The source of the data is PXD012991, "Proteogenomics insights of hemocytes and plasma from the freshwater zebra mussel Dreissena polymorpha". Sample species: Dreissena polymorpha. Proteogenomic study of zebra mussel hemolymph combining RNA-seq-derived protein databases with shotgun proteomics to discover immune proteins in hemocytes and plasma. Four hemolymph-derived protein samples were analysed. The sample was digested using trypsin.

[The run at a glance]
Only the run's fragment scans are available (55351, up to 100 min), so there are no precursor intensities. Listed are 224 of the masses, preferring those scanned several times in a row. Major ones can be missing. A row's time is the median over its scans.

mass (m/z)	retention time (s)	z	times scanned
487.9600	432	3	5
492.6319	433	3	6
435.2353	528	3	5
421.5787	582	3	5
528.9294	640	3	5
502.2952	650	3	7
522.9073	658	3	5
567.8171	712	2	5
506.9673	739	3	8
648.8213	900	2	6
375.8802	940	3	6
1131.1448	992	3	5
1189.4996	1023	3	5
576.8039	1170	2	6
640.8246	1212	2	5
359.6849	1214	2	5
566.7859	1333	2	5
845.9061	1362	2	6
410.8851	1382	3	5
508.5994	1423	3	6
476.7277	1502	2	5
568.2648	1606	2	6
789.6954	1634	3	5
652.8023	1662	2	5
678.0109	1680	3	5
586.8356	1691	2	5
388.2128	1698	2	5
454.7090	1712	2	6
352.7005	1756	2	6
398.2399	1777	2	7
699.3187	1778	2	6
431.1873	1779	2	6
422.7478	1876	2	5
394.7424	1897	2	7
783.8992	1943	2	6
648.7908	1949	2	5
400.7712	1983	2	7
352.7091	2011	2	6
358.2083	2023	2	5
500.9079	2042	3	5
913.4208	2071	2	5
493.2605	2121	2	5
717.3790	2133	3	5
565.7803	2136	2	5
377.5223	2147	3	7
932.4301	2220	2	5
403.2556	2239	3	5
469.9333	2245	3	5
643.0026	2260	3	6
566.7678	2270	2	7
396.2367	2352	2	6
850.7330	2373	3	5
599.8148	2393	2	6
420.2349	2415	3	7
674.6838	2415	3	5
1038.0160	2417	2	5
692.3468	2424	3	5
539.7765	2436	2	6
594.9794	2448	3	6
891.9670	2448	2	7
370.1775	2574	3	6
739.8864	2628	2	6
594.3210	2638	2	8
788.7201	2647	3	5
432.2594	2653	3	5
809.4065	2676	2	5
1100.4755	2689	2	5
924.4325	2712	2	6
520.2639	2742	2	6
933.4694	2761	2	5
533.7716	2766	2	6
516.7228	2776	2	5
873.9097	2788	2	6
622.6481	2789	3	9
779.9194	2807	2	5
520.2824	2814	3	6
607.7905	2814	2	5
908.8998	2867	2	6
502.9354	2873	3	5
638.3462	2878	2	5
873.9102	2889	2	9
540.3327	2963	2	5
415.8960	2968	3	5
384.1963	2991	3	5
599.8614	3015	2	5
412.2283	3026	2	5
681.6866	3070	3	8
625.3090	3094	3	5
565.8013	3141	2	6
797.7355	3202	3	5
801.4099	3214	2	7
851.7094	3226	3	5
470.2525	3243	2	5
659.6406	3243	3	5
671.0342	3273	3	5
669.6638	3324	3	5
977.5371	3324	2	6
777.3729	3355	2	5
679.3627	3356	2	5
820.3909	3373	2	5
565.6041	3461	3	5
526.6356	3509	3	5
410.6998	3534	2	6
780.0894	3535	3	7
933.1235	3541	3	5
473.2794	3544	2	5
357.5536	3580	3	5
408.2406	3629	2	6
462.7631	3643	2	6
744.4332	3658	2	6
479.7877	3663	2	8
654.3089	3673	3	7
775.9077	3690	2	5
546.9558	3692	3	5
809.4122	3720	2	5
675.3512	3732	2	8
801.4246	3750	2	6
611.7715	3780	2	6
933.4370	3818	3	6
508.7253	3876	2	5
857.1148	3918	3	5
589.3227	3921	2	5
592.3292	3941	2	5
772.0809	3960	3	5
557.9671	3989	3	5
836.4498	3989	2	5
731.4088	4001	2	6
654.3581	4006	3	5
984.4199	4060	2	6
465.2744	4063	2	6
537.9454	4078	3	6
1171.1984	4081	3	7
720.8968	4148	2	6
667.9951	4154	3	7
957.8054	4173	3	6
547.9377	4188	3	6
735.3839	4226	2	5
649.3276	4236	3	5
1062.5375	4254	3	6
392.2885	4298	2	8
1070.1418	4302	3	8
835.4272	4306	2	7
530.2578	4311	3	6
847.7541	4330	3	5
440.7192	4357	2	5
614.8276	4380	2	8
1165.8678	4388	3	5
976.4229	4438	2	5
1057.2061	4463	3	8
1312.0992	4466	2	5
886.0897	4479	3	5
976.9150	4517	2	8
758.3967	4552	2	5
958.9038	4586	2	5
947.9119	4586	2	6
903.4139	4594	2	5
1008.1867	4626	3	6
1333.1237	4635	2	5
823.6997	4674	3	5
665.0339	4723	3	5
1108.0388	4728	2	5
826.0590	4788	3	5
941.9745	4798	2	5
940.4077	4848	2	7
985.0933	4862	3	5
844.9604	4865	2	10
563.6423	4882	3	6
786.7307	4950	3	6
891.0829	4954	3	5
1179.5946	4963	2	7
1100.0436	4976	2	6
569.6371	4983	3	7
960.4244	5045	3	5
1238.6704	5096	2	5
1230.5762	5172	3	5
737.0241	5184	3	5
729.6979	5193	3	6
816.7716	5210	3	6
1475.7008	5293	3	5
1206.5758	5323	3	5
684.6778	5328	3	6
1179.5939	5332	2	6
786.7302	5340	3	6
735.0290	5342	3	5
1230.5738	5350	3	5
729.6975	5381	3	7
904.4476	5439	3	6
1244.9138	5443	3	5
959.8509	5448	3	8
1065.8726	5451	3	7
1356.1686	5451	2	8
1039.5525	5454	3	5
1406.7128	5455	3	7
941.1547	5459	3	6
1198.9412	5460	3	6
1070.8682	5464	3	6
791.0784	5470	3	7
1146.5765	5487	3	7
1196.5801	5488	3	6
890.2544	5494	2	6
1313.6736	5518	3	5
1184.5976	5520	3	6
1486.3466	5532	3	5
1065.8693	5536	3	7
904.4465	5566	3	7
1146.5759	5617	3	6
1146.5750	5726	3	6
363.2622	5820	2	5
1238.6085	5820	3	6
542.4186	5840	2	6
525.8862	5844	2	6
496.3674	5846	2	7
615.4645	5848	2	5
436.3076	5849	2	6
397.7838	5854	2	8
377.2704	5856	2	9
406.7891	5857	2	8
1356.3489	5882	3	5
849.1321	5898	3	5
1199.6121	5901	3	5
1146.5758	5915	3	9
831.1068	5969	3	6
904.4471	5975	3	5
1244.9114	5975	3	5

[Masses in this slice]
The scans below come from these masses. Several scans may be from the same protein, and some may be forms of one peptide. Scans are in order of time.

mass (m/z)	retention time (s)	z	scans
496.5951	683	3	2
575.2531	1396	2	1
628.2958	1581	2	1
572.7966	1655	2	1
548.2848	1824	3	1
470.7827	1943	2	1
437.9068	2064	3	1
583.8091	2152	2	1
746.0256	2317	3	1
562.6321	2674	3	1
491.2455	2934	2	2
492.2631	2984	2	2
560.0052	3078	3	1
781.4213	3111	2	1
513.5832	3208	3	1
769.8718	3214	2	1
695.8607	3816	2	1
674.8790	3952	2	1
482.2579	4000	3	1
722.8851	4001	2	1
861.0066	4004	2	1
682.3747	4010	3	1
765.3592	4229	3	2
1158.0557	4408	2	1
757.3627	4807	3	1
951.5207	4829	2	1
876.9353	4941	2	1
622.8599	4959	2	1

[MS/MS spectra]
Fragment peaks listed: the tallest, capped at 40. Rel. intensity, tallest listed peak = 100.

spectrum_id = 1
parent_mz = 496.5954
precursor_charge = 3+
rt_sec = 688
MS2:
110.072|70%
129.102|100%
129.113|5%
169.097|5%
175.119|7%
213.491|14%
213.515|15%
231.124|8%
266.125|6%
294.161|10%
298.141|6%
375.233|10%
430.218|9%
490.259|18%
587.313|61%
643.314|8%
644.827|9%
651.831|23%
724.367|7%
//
Best hit: AKHQAVEHPDVTR, probability 99%
Protein: Microsomal glutathione S-transferase 1 (DPMN_103312, A0A9D4JZ27)
Peak labels: 110.07 immonium H; 129.11 immonium R; 175.12 y1; 266.13 internal-HQ; 294.16 y5++; 375.23 y3; 430.22 y11+++; 490.26 y4; 587.31 y5; 644.83 y11++; 724.37 y6

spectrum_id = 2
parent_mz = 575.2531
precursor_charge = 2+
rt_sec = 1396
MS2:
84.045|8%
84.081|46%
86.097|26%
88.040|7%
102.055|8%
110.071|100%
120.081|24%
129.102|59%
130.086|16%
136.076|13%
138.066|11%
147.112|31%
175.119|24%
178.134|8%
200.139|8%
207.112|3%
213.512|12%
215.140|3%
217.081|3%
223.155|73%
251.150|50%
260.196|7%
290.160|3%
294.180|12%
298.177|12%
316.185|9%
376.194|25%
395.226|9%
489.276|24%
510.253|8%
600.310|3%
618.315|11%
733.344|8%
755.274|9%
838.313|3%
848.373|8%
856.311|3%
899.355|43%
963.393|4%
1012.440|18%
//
Best hit: HLGGC[Carbamidomethyl]DDTFK, probability 99%
Protein: Uncharacterized protein (DPMN_121039, A0A9D4JP42)
Peak labels: 84.08 immonium K-NH3; 86.10 immonium L/I; 88.04 immonium D; 110.07 immonium H; 120.08 immonium F; 129.10 y1-H2O; 130.09 y1-NH3; 147.11 y1; 217.08 internal-DT; 223.16 a2; 251.15 b2; 290.16 b3-H2O; 294.18 y2; 395.23 y3; 510.25 y4; 755.27 b7; 838.31 b8-H2O; 856.31 b8; 899.36 y8; 1012.44 y9

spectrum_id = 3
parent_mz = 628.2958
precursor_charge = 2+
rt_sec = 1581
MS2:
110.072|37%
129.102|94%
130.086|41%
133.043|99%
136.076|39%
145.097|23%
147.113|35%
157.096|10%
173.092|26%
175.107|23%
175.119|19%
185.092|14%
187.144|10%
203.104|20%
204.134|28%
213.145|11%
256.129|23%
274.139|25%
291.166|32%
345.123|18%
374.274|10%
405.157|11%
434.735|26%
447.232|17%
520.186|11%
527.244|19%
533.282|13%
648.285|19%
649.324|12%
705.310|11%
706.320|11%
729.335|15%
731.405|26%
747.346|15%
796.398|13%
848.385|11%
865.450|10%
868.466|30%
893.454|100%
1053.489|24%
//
Best hit: TTC[Carbamidomethyl]PFC[Carbamidomethyl]DKVK, probability 99%
Protein: Uncharacterized protein (DPMN_121039, A0A9D4JP42)
Peak labels: 129.10 y1-H2O; 130.09 y1-NH3; 133.04 immonium C(cam); 147.11 y1; 175.11 a2; 185.09 b2-H2O; 203.10 b2; 345.12 b3-H2O; 374.27 y3; 405.16 internal-C[Carbamidomethyl]PF; 447.23 y7++; 520.19 internal-PFC[Carbamidomethyl]D; 527.24 y8++; 648.29 internal-PFC[Carbamidomethyl]DK; 649.32 y5; 747.35 internal-PFC[Carbamidomethyl]DKV; 796.40 y6; 893.45 y7; 1053.49 y8

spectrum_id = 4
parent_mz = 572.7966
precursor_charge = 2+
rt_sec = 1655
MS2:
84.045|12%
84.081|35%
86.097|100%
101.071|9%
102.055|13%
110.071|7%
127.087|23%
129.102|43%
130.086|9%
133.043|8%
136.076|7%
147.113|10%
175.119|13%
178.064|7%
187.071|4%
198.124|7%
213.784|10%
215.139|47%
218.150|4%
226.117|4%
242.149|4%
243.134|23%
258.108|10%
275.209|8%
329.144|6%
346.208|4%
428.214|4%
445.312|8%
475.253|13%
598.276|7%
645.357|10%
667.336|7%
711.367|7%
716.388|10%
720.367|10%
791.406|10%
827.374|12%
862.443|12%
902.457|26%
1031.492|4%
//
Best hit: IEGEAAVEQAK, probability 99%
Protein: Major vault protein (DPMN_006608, A0A9D4MVN2)
Peak labels: 84.05 immonium E-H2O; 84.08 immonium K-NH3; 86.10 immonium L/I; 101.07 immonium Q; 102.06 immonium E; 129.10 y1-H2O; 130.09 y1-NH3; 147.11 y1; 187.07 internal-EG; 215.14 a2; 218.15 y2; 242.15 internal-AAV; 243.13 b2; 258.11 internal-EQ; 329.14 internal-EQA; 346.21 y3; 428.21 internal-AVEQ; 475.25 y4; 645.36 y6; 716.39 y7; 902.46 y9; 1031.49 y10

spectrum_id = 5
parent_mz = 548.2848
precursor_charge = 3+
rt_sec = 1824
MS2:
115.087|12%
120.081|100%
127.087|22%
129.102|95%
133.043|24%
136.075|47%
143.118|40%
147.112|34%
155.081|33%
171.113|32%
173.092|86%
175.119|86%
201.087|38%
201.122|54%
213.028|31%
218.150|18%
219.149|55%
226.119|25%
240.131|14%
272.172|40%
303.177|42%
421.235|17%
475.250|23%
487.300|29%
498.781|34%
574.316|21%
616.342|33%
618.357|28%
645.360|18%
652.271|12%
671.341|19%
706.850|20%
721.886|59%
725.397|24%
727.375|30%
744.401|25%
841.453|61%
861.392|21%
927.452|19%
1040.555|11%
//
Compared with scan 4, the neutral mass is about 498.25 Da heavier. Recurring here: that scan's y1, y2, y4 and y6.
Best hit: AEAARIEGEAAVEQAK, probability 90%
Protein: Major vault protein (DPMN_006608, A0A9D4MVN2)
Peak labels: 129.10 y1-H2O; 147.11 y1; 173.09 a2; 201.09 b2; 201.12 y2-NH3; 218.15 y2; 475.25 y4; 574.32 y5; 645.36 y6; 721.89 y14++; 927.45 b9

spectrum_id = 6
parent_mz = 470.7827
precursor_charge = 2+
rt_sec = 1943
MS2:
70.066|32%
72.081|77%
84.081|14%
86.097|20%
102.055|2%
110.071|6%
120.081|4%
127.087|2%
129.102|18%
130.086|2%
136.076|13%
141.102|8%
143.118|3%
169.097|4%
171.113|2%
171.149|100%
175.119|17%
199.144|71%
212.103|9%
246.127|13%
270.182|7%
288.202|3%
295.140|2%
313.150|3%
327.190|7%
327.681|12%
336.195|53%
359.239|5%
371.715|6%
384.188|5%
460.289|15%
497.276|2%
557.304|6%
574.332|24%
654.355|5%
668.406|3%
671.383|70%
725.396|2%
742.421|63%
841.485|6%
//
Best hit: VVAPNTALR, probability 99%
Protein: Major vault protein (DPMN_006608, A0A9D4MVN2)
Peak labels: 70.07 immonium P; 72.08 immonium V; 86.10 immonium L/I; 141.10 internal-AP-CO; 143.12 internal-VA-CO; 169.10 internal-AP; 171.11 internal-VA; 171.15 a2; 175.12 y1; 199.14 b2; 212.10 internal-PN; 270.18 b3; 288.20 y2; 295.14 internal-PNT-H2O; 313.15 internal-PNT; 327.19 y6-H2O++; 327.68 y6-NH3++; 336.20 y6++; 359.24 y3; 371.72 y7++; 384.19 internal-APNT; 460.29 y4; 557.30 y5-NH3; 574.33 y5; 654.36 y6-NH3; 671.38 y6; 725.40 y7-NH3; 742.42 y7; 841.49 y8

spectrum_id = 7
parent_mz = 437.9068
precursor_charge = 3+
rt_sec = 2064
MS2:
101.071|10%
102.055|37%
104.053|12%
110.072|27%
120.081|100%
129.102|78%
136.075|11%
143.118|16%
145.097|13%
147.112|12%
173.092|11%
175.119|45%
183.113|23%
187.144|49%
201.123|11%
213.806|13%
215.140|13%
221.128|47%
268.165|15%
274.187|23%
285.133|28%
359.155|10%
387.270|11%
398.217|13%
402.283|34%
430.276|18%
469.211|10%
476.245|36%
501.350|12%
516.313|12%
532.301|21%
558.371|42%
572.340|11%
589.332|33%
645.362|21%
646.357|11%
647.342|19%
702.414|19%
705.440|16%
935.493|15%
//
Best hit: TFKDDFGVVRK, probability 99%
Protein: Major vault protein (DPMN_006608, A0A9D4MVN2)
Peak labels: 120.08 immonium F; 129.10 y1-H2O; 147.11 y1; 221.13 a2; 359.16 internal-KDD; 402.28 y3; 501.35 y4; 532.30 y9++; 558.37 y5; 705.44 y6; 935.49 y8

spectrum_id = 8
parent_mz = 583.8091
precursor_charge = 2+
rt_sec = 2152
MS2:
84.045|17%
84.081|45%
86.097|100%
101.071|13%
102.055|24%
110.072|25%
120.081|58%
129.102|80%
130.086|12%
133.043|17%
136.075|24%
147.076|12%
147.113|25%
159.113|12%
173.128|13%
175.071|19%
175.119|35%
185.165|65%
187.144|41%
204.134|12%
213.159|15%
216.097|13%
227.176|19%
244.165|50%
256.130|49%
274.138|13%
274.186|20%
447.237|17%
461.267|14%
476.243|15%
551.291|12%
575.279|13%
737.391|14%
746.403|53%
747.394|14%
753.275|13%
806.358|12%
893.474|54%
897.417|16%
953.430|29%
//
Best hit: SSVFGLDEKGK, probability 99%
Protein: Major vault protein (DPMN_006608, A0A9D4MVN2)
Peak labels: 84.05 immonium E-H2O; 84.08 immonium K-NH3; 86.10 immonium L/I; 102.06 immonium E; 120.08 immonium F; 129.10 y1-H2O; 130.09 y1-NH3; 147.08 a2; 147.11 y1; 175.07 b2; 204.13 y2; 256.13 b3-H2O; 274.14 b3; 447.24 y8++; 461.27 y4; 746.40 y7; 893.47 y8

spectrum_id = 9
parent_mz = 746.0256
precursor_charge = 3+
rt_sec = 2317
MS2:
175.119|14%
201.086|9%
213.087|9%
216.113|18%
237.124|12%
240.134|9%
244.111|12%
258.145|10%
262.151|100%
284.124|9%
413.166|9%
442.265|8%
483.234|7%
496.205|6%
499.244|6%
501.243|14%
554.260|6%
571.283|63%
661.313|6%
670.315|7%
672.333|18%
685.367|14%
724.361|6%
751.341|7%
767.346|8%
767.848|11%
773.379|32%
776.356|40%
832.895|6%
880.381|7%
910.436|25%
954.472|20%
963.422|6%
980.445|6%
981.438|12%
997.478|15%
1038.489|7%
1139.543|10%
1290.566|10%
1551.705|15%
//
Best hit: GWKEALPDAETQHTTPPDSR, probability 99%
Protein: Saccharopine dehydrogenase NADP binding domain-containing protein (DPMN_088343, A0A9D4KTX7)
Peak labels: 175.12 y1; 201.09 internal-EA; 213.09 internal-PD; 216.11 a2; 240.13 internal-KE-H2O; 244.11 b2; 258.15 internal-KE; 262.15 y2; 284.12 internal-PDA; 413.17 internal-PDAE; 442.27 internal-KEAL; 483.23 b4-H2O; 501.24 b4; 554.26 y5-NH3; 571.28 y5; 661.31 y12-H2O++; 670.32 y12++; 672.33 y6; 685.37 b6; 767.35 y14-H2O++; 767.85 y14-NH3++; 773.38 y7; 776.36 y14++; 832.90 y15++; 910.44 y8; 1038.49 y9; 1139.54 y10; 1551.71 y14

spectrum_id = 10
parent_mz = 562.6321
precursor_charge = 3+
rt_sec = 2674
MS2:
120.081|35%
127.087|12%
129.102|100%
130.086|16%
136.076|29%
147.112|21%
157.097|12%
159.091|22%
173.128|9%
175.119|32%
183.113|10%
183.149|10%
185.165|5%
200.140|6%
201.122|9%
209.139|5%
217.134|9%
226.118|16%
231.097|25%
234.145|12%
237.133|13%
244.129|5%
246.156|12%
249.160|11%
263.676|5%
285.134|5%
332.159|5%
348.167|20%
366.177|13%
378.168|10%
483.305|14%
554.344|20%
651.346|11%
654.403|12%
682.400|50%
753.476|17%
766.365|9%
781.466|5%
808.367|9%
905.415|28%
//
Best hit: VRGAVAQVPFDDFHK, probability 90%
Protein: Major vault protein (DPMN_006608, A0A9D4MVN2)
Peak labels: 120.08 b2-NH3++; 129.10 y1-H2O; 130.09 y1-NH3; 147.11 y1; 483.31 b5; 554.34 b6; 654.40 a7; 682.40 b7; 753.48 a8; 781.47 b8; 808.37 y6; 905.42 y7

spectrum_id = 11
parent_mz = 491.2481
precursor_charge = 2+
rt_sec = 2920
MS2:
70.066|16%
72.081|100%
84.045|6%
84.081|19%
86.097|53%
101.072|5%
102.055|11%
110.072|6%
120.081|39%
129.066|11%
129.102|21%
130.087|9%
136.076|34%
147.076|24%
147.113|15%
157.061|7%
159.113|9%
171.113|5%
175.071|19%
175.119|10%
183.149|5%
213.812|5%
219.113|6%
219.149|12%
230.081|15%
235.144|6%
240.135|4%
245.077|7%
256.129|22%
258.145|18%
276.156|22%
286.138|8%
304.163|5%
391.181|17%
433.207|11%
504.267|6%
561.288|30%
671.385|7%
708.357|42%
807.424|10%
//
Against scan 8, the neutral mass is about 185.12 Da lighter. The peaks in common include scan 8's b2 and y1. Moved by the same mass: scan 8's y7 to 561.29 (y5 here), y8 to 708.36 (y6 here).
Best hit: SSVFGLDEK, probability 99%
Protein: Major vault protein (DPMN_006608, A0A9D4MVN2)
Peak labels: 72.08 immonium V; 84.05 immonium E-H2O; 84.08 immonium K-NH3; 86.10 immonium L/I; 102.06 immonium E; 120.08 immonium F; 129.10 y1-H2O; 130.09 y1-NH3; 147.08 a2; 147.11 y1; 157.06 b2-H2O; 171.11 internal-GL; 175.07 b2; 245.08 internal-DE; 256.13 b3-H2O; 258.15 y2-H2O; 276.16 y2; 286.14 internal-GLD; 304.16 internal-VFG; 391.18 y3; 433.21 internal-FGLD; 504.27 y4; 561.29 y5; 708.36 y6; 807.42 y7

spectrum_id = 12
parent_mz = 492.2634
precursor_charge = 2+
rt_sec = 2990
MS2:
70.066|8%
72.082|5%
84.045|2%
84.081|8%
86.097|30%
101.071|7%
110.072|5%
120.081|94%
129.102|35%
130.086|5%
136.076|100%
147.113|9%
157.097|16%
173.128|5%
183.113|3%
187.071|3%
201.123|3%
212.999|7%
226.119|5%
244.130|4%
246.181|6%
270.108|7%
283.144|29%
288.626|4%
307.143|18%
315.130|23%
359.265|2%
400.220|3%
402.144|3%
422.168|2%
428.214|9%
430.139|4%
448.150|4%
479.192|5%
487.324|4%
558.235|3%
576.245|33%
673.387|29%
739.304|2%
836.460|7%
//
Best hit: FYGEQLVK, probability 99%
Protein: Saccharopine dehydrogenase NADP binding domain-containing protein (DPMN_088343, A0A9D4KTX7)
Peak labels: 72.08 immonium V; 84.05 immonium E-H2O; 84.08 immonium K-NH3; 86.10 immonium L/I; 101.07 immonium Q; 120.08 immonium F; 129.10 y1-H2O; 130.09 y1-NH3; 136.08 immonium Y; 147.11 y1; 187.07 internal-GE; 246.18 y2; 283.14 a2; 315.13 internal-GEQ; 359.27 y3; 428.21 internal-GEQL; 479.19 b4-H2O; 487.32 y4; 673.39 y6

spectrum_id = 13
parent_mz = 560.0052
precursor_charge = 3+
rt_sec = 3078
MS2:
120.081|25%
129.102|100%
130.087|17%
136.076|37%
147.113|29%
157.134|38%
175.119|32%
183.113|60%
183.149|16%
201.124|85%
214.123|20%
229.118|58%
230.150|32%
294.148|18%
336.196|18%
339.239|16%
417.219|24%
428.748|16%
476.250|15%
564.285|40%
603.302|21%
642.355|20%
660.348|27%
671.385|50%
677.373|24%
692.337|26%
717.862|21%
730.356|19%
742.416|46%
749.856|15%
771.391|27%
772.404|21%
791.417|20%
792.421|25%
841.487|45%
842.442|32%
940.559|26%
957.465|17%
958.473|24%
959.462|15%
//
Compared with scan 6, this peptide measures about 737.44 Da heavier. Recurring here: scan 6's y1, y6, y6++, y7 and y8.
Best hit: QAVTPLKVVAPNTALR, probability 90%
Protein: Major vault protein (DPMN_006608, A0A9D4MVN2)
Peak labels: 175.12 y1; 336.20 y6++; 671.39 y6; 742.42 y7; 841.49 y8; 940.56 y9

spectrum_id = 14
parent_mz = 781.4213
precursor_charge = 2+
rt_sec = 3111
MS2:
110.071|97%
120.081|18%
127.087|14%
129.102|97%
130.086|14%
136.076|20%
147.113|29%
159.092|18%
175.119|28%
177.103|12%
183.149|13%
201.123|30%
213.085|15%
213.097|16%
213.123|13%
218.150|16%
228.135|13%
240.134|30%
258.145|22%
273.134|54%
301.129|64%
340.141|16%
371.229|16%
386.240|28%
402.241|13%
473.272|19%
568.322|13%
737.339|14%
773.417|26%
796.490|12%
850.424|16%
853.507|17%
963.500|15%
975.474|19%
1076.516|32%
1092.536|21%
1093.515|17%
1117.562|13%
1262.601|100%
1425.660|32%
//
Best hit: EKLVEILSEEGTSK, probability 95%
Protein: RNA helicase (DPMN_105108, A0A9D4HE82)
Peak labels: 129.10 y1-H2O; 130.09 y1-NH3; 147.11 y1; 240.13 b2-H2O; 258.15 b2; 371.23 b3; 737.34 y7; 850.42 y8; 963.50 y9; 1092.54 y10
Probable co-eluting peptide: HYWTSDIEENIR/2 at m/z 781.87, with 175.12 y1; 301.13 b2; 773.42 y6; 975.47 y8; 1076.52 y9; 1262.60 y10; 1425.66 y11

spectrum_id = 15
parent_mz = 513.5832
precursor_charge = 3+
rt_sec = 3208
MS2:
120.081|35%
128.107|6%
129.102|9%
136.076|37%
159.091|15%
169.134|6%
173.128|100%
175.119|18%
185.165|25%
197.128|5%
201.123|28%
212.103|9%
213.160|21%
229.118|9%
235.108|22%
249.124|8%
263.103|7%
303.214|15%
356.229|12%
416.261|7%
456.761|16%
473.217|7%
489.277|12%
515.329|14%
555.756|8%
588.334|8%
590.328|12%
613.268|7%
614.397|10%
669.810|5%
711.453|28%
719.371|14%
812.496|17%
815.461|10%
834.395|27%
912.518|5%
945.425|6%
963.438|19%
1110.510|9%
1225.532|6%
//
Best hit: SILDFEDETGEKR, probability 99%
Protein: Major vault protein (DPMN_006608, A0A9D4MVN2)
Peak labels: 120.08 immonium F; 173.13 a2; 175.12 y1; 201.12 b2; 229.12 internal-LD; 235.11 internal-DF-CO; 263.10 internal-DF; 303.21 y2; 473.22 y8-H2O++; 489.28 y4; 555.76 y9++; 590.33 y5; 613.27 y10++; 669.81 y11++; 719.37 y6; 834.40 y7; 945.43 y8-H2O; 963.44 y8; 1110.51 y9; 1225.53 y10
Probable co-eluting peptide: LVTPVVLQR/2 at m/z 512.83, with 213.16 b2; 416.26 y3; 515.33 y4; 614.40 y5; 711.45 y6; 812.50 y7

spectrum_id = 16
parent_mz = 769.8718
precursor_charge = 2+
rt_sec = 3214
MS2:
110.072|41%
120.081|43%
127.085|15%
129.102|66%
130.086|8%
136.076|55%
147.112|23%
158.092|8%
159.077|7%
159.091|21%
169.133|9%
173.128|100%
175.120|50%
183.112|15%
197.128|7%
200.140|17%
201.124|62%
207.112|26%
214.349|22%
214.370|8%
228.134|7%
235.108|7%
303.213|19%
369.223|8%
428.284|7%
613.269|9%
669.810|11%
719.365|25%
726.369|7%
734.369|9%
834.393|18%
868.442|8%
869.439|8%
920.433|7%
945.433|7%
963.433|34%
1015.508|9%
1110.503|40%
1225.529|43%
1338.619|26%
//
The same neutral mass as scan 15, at another charge and at about the same time. The peaks in common include scan 15's y2, y6, y7, y8, y9, y10, y10++ and y11++.
Best hit: SILDFEDETGEKR, probability 99%
Protein: Major vault protein (DPMN_006608, A0A9D4MVN2)
Peak labels: 120.08 immonium F; 158.09 y1-NH3; 159.08 internal-TG; 173.13 a2; 175.12 y1; 183.11 b2-H2O; 201.12 b2; 303.21 y2; 613.27 y10++; 669.81 y11++; 719.37 y6; 834.39 y7; 945.43 y8-H2O; 963.43 y8; 1110.50 y9; 1225.53 y10; 1338.62 y11

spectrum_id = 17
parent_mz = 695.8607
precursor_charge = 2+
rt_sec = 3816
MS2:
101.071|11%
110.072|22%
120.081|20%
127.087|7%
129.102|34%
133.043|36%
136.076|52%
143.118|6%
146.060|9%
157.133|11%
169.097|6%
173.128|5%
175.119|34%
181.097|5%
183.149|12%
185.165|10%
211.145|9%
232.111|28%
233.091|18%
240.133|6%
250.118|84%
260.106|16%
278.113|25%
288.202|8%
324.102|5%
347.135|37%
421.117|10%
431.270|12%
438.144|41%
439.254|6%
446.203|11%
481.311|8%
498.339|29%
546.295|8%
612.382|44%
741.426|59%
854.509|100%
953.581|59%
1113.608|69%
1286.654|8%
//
Best hit: NYC[Carbamidomethyl]VIENPIIR, probability 99%
Protein: Major vault protein (DPMN_006608, A0A9D4MVN2)
Peak labels: 133.04 immonium C(cam); 136.08 immonium Y; 175.12 y1; 183.15 internal-PI-CO; 211.15 internal-PI; 232.11 internal-C[Carbamidomethyl]V-CO; 250.12 a2; 260.11 internal-C[Carbamidomethyl]V; 278.11 b2; 288.20 y2; 324.10 internal-YC[Carbamidomethyl]; 421.12 b3-NH3; 438.14 b3; 481.31 y4-NH3; 498.34 y4; 612.38 y5; 741.43 y6; 854.51 y7; 953.58 y8; 1113.61 y9

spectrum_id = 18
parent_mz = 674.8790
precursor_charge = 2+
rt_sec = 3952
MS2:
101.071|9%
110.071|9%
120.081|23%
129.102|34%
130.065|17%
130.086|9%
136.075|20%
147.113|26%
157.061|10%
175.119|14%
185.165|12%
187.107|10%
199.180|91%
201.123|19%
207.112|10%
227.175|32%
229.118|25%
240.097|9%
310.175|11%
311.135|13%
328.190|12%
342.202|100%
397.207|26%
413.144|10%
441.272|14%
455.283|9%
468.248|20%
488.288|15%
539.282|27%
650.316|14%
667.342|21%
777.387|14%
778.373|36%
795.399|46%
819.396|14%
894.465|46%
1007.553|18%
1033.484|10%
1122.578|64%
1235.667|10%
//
Best hit: ILDLVQQAASYK, probability 99%
Protein: Ribosomal protein eL8/eL30/eS12/Gadd45 domain-containing protein (DPMN_032528, A0A9D4M3X6)
Peak labels: 101.07 immonium Q; 129.10 y1-H2O; 130.09 y1-NH3; 136.08 immonium Y; 147.11 y1; 199.18 a2; 201.12 internal-LD-CO; 227.18 b2; 229.12 internal-LD; 310.18 y2; 342.20 b3; 397.21 y3; 441.27 internal-LDLV; 455.28 b4; 468.25 y4; 539.28 y5; 650.32 y6-NH3; 667.34 y6; 777.39 y7-H2O; 778.37 y7-NH3; 795.40 y7; 894.47 y8; 1007.55 y9; 1122.58 y10; 1235.67 y11

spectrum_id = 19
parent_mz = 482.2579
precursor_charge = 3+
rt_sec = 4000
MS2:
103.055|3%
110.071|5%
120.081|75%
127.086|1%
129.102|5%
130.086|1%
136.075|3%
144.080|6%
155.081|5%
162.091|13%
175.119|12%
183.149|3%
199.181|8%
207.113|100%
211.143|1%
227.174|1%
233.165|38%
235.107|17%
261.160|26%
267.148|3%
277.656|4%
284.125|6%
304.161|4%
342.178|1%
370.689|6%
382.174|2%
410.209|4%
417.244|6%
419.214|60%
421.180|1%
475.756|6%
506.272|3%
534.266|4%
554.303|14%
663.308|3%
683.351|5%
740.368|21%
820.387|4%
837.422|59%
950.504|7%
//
Best hit: SFFLLPGEHLER, probability 99%
Protein: a variant or close relative of Major vault protein (DPMN_006608, A0A9D4MVN2)
Peak labels: 110.07 immonium H; 120.08 immonium F; 127.09 internal-PG-CO; 155.08 internal-PG; 175.12 y1; 183.15 internal-LP-CO; 199.18 internal-LL-CO; 207.11 a2; 211.14 internal-LP; 227.17 internal-LL; 233.17 internal-FL-CO; 235.11 b2; 261.16 internal-FL; 277.66 y4++; 284.13 internal-PGE; 304.16 y2; 342.18 y5++; 370.69 y6++; 382.17 b3; 410.21 y7-H2O++; 417.24 y3; 419.21 y7++; 421.18 internal-PGEH; 475.76 y8++; 534.27 internal-PGEHL; 554.30 y4; 663.31 internal-PGEHLE; 683.35 y5; 740.37 y6; 820.39 y7-NH3; 837.42 y7; 950.50 y8

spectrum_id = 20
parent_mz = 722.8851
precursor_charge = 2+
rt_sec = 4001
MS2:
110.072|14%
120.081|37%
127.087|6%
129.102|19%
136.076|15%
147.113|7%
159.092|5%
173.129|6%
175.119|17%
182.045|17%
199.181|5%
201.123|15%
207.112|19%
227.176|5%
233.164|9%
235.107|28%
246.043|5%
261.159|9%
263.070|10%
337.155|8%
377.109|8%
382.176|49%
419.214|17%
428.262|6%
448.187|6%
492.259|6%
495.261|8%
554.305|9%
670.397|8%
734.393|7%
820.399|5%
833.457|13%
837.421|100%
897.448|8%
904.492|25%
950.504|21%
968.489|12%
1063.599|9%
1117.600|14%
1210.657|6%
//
Same neutral mass as scan 19, in a different charge state and at about the same time. Shared peaks include that scan's b2, b3, y1, y4, y7, y7++ and y8.
Best hit: SFFLLPGEHLER, probability 99%
Protein: a variant or close relative of Major vault protein (DPMN_006608, A0A9D4MVN2)
Peak labels: 110.07 immonium H; 120.08 immonium F; 175.12 y1; 199.18 internal-LL-CO; 207.11 a2; 227.18 internal-LL; 233.16 internal-FL-CO; 235.11 b2; 261.16 internal-FL; 382.18 b3; 419.21 y7++; 495.26 b4; 554.31 y4; 820.40 y7-NH3; 837.42 y7; 950.50 y8; 1210.66 y10

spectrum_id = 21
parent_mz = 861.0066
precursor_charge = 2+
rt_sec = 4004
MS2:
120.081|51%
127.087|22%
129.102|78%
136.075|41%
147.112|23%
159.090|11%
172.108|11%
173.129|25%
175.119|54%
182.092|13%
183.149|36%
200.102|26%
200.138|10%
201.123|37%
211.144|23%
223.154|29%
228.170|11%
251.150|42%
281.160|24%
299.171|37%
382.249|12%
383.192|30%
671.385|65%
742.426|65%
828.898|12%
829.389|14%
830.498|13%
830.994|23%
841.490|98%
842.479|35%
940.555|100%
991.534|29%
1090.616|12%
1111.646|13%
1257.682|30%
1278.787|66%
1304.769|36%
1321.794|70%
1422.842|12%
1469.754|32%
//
Relative to scan 13, this peptide measures about 43.00 Da heavier. Shared peaks include scan 13's y1, y6, y7, y8 and y9.
Best hit: QAVTPLK[Carbamyl]VVAPNTALR, probability 90%
Protein: Major vault protein (DPMN_006608, A0A9D4MVN2)
Peak labels: 172.11 a2; 173.13 internal-VT-CO; 175.12 y1; 182.09 b2-H2O; 183.15 internal-PL-CO; 200.10 b2; 201.12 internal-VT; 211.14 internal-PL; 281.16 b3-H2O; 299.17 b3; 383.19 b4-NH3; 671.39 y6; 742.43 y7; 841.49 y8; 940.56 y9; 1111.65 y10; 1304.77 y12-NH3; 1321.79 y12; 1422.84 y13

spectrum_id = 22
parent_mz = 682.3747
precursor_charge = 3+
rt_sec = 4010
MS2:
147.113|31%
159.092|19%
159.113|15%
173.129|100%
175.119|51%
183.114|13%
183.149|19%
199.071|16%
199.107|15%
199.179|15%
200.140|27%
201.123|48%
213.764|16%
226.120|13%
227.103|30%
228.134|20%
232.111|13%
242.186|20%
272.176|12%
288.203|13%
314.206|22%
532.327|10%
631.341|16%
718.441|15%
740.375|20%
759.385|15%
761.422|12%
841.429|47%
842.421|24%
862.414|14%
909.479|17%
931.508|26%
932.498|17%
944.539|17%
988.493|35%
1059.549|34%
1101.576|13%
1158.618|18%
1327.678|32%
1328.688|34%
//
Best hit: SLILKYPEIFTC[Carbamidomethyl]GTFKK, probability 99%
Protein: Saccharopine dehydrogenase NADP binding domain-containing protein (DPMN_088343, A0A9D4KTX7)
Peak labels: 147.11 y1; 173.13 a2; 183.11 b2-H2O; 199.11 internal-PE-CO; 201.12 b2; 227.10 internal-PE; 242.19 internal-LK; 314.21 b3; 718.44 b6; 740.38 y6; 841.43 y7; 944.54 b8; 988.49 y8; 1101.58 y9; 1327.68 y11; 1328.69 y11 iso1

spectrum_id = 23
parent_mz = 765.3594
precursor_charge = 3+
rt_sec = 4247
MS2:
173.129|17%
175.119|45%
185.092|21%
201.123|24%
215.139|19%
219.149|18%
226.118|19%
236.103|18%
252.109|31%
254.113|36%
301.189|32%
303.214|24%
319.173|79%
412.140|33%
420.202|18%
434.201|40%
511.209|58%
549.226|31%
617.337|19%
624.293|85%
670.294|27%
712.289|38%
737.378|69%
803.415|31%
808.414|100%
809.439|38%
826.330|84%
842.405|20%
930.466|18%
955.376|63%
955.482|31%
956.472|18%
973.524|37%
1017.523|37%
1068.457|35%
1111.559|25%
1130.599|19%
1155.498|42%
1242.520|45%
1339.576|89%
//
Best hit: NHC[Carbamidomethyl]VLIAFPSSLENYDDSGR, probability 90%
Protein: RNA-binding protein 15 (DPMN_004839, A0A9D4MTE4)
Peak labels: 173.13 internal-SL-CO; 175.12 y1; 185.09 internal-PS; 201.12 internal-SL; 252.11 b2; 319.17 y3; 412.14 b3; 434.20 y4; 511.21 b4; 549.23 y5; 624.29 b5; 670.29 y12++; 712.29 y6; 737.38 b6; 808.41 b7; 826.33 y7; 955.38 y8; 955.48 b8; 1068.46 y9; 1155.50 y10; 1242.52 y11; 1339.58 y12

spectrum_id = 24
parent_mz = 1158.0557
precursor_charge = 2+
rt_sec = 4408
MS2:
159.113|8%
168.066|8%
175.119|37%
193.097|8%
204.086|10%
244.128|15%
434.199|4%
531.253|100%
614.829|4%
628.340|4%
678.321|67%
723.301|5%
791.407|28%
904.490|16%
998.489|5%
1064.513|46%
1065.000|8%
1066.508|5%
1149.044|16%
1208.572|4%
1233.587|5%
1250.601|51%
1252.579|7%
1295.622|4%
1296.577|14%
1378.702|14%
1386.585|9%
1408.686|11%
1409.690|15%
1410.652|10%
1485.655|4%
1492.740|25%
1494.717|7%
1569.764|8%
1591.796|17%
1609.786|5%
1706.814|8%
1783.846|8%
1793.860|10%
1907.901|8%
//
Best hit: SVGYNSDVNKWC[Carbamidomethyl]LIFPGSDR picked at isotope +1, probability 99%
Protein: Saccharopine dehydrogenase NADP binding domain-containing protein (DPMN_088343, A0A9D4KTX7)
Peak labels: 159.11 a2; 175.12 y1; 244.13 b3; 434.20 y4; 531.25 y5; 678.32 y6; 723.30 b7; 791.41 y7; 904.49 y8; 1064.51 b10; 1149.04 precursor-NH3++; 1233.59 y10-NH3; 1250.60 b11; 1378.70 y11; 1492.74 y12; 1591.80 y13; 1706.81 y14; 1783.85 b15; 1793.86 y15; 1907.90 y16

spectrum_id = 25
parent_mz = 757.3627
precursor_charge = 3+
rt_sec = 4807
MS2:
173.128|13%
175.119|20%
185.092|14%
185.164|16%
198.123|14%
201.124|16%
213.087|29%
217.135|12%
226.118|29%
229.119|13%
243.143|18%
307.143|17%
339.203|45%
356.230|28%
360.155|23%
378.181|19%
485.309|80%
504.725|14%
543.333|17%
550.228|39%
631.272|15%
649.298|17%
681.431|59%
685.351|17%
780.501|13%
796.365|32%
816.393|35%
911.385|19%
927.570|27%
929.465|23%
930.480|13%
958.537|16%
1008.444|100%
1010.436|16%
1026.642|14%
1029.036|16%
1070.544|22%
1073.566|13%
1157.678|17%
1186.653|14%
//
Best hit: GKLDEAAMIFSVPDFVGDAC[Carbamidomethyl]K, probability 99%
Protein: Major vault protein (DPMN_006608, A0A9D4MVN2)
Peak labels: 307.14 y2; 360.16 internal-PDF; 378.18 y3; 504.73 y9++; 550.23 y5; 631.27 internal-PDFVGD; 649.30 y6; 685.35 b7; 796.37 y7; 816.39 b8; 911.39 y8; 1008.44 y9

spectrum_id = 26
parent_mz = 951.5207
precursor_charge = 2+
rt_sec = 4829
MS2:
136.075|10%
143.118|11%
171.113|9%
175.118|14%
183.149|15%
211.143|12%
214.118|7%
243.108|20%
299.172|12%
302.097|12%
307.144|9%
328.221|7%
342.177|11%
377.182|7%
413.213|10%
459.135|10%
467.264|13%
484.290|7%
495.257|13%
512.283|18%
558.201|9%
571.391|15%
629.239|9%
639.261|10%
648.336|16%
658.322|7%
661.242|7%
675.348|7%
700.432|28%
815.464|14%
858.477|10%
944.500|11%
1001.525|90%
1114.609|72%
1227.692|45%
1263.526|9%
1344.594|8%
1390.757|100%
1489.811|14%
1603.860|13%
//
Best hit: GIQNVYILGEDEGLILR, probability 99%
Protein: Major vault protein (DPMN_006608, A0A9D4MVN2)
Peak labels: 136.08 immonium Y; 143.12 a2; 171.11 b2; 175.12 y1; 214.12 internal-NV; 243.11 internal-QN; 299.17 b3; 302.10 internal-GED; 342.18 internal-QNV; 377.18 internal-NVY; 413.21 b4; 484.29 a5; 495.26 b5-NH3; 512.28 b5; 571.39 y5; 658.32 b6-NH3; 675.35 b6; 700.43 y6; 815.46 y7; 944.50 y8; 1001.53 y9; 1114.61 y10; 1227.69 y11; 1390.76 y12; 1489.81 y13; 1603.86 y14

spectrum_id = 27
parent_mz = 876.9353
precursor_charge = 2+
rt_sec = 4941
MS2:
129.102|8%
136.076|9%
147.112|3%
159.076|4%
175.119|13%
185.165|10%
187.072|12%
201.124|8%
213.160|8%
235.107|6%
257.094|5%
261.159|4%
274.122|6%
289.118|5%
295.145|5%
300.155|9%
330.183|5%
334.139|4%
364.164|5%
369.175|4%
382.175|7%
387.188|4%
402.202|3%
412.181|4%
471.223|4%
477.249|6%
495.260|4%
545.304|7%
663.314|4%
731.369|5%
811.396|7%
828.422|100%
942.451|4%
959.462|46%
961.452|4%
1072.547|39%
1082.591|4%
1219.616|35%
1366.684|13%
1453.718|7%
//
Best hit: GELSFFLMPGEQLER, probability 99%
Protein: Major vault protein (DPMN_006608, A0A9D4MVN2)
Peak labels: 159.08 a2; 175.12 y1; 187.07 b2; 201.12 internal-LS; 235.11 internal-SF; 261.16 internal-FL; 295.15 internal-FF; 300.16 b3; 364.16 internal-SFF-H2O; 369.18 b4-H2O; 382.18 internal-SFF; 387.19 b4; 412.18 internal-PGEQ; 495.26 internal-LSFF; 545.30 y4; 663.31 b6-H2O; 731.37 y6; 811.40 y7-NH3; 828.42 y7; 959.46 y8; 1072.55 y9; 1219.62 y10; 1366.68 y11; 1453.72 y12

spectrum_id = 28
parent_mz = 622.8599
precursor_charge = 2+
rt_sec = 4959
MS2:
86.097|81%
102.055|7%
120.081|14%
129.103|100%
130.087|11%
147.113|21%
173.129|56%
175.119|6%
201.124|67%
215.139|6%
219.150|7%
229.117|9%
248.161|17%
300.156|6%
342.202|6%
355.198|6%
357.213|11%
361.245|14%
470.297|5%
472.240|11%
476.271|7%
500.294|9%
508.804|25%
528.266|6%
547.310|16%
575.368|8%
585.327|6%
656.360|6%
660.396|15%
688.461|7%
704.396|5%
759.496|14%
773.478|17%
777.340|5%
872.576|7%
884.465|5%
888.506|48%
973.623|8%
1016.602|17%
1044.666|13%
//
Best hit: DIKDLIADLTK, probability 99%
Protein: Uncharacterized protein (DPMN_121039, A0A9D4JP42)
Peak labels: 86.10 immonium L/I; 129.10 y1-H2O; 130.09 y1-NH3; 147.11 y1; 201.12 a2; 215.14 internal-LT; 229.12 b2; 248.16 y2; 300.16 internal-IAD; 342.20 internal-DLI; 357.21 b3; 361.25 y3; 470.30 internal-IKDL; 472.24 b4; 476.27 y4; 500.29 y9-NH3++; 508.80 y9++; 547.31 y5; 585.33 b5; 660.40 y6; 773.48 y7; 884.47 b8; 888.51 y8; 1016.60 y9

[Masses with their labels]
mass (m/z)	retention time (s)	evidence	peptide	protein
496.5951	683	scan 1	AKHQAVEHPDVTR	Microsomal glutathione S-transferase 1 (A0A9D4JZ27)
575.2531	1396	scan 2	HLGGC[Carbamidomethyl]DDTFK	Uncharacterized protein (A0A9D4JP42)
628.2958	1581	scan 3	TTC[Carbamidomethyl]PFC[Carbamidomethyl]DKVK	Uncharacterized protein (A0A9D4JP42)
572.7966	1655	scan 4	IEGEAAVEQAK	Major vault protein (A0A9D4MVN2)
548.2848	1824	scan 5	AEAARIEGEAAVEQAK	Major vault protein (A0A9D4MVN2)
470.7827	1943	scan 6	VVAPNTALR	Major vault protein (A0A9D4MVN2)
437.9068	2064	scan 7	TFKDDFGVVRK	Major vault protein (A0A9D4MVN2)
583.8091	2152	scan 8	SSVFGLDEKGK	Major vault protein (A0A9D4MVN2)
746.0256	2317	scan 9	GWKEALPDAETQHTTPPDSR	Saccharopine dehydrogenase NADP binding domain-containing protein (A0A9D4KTX7)
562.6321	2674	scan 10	VRGAVAQVPFDDFHK	Major vault protein (A0A9D4MVN2)
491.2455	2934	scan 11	SSVFGLDEK	Major vault protein (A0A9D4MVN2)
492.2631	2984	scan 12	FYGEQLVK	Saccharopine dehydrogenase NADP binding domain-containing protein (A0A9D4KTX7)
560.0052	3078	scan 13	QAVTPLKVVAPNTALR	Major vault protein (A0A9D4MVN2)
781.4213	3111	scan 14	EKLVEILSEEGTSK	RNA helicase (A0A9D4HE82)
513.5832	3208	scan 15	SILDFEDETGEKR	Major vault protein (A0A9D4MVN2)
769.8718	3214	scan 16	SILDFEDETGEKR	Major vault protein (A0A9D4MVN2)
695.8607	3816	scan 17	NYC[Carbamidomethyl]VIENPIIR	Major vault protein (A0A9D4MVN2)
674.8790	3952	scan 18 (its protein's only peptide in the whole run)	ILDLVQQAASYK	Ribosomal protein eL8/eL30/eS12/Gadd45 domain-containing protein (A0A9D4M3X6) (rests on one peptide)
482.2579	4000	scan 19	SFFLLPGEHLER	a variant or close relative of Major vault protein (A0A9D4MVN2)
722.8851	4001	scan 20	SFFLLPGEHLER	a variant or close relative of Major vault protein (A0A9D4MVN2)
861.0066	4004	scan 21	QAVTPLK[Carbamyl]VVAPNTALR	Major vault protein (A0A9D4MVN2)
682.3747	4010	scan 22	SLILKYPEIFTC[Carbamidomethyl]GTFKK	Saccharopine dehydrogenase NADP binding domain-containing protein (A0A9D4KTX7)
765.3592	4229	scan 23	NHC[Carbamidomethyl]VLIAFPSSLENYDDSGR	RNA-binding protein 15 (A0A9D4MTE4)
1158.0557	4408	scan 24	SVGYNSDVNKWC[Carbamidomethyl]LIFPGSDR picked at isotope +1	Saccharopine dehydrogenase NADP binding domain-containing protein (A0A9D4KTX7)
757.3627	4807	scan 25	GKLDEAAMIFSVPDFVGDAC[Carbamidomethyl]K	Major vault protein (A0A9D4MVN2)
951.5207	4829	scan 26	GIQNVYILGEDEGLILR	Major vault protein (A0A9D4MVN2)
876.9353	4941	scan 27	GELSFFLMPGEQLER	Major vault protein (A0A9D4MVN2)
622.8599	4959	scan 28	DIKDLIADLTK	Uncharacterized protein (A0A9D4JP42)

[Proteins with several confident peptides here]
- Scans 2, 3 and 28: 3 peptides of Uncharacterized protein (DPMN_121039, A0A9D4JP42). These scans cover residues 52-62, 72-81 and 127-136 of its 284 residues.
- Scans 4, 5, 6, 7, 8, 10, 11, 13, 15, 16, 17, 19, 20, 21, 25, 26 and 27: 14 peptides of Major vault protein (DPMN_006608, A0A9D4MVN2) or of its close relatives.
- Scans 9, 12, 22 and 24: 4 peptides of Saccharopine dehydrogenase NADP binding domain-containing protein (DPMN_088343, A0A9D4KTX7). These scans cover residues 97-104, 226-245, 299-315 and 336-355 of its 426 residues.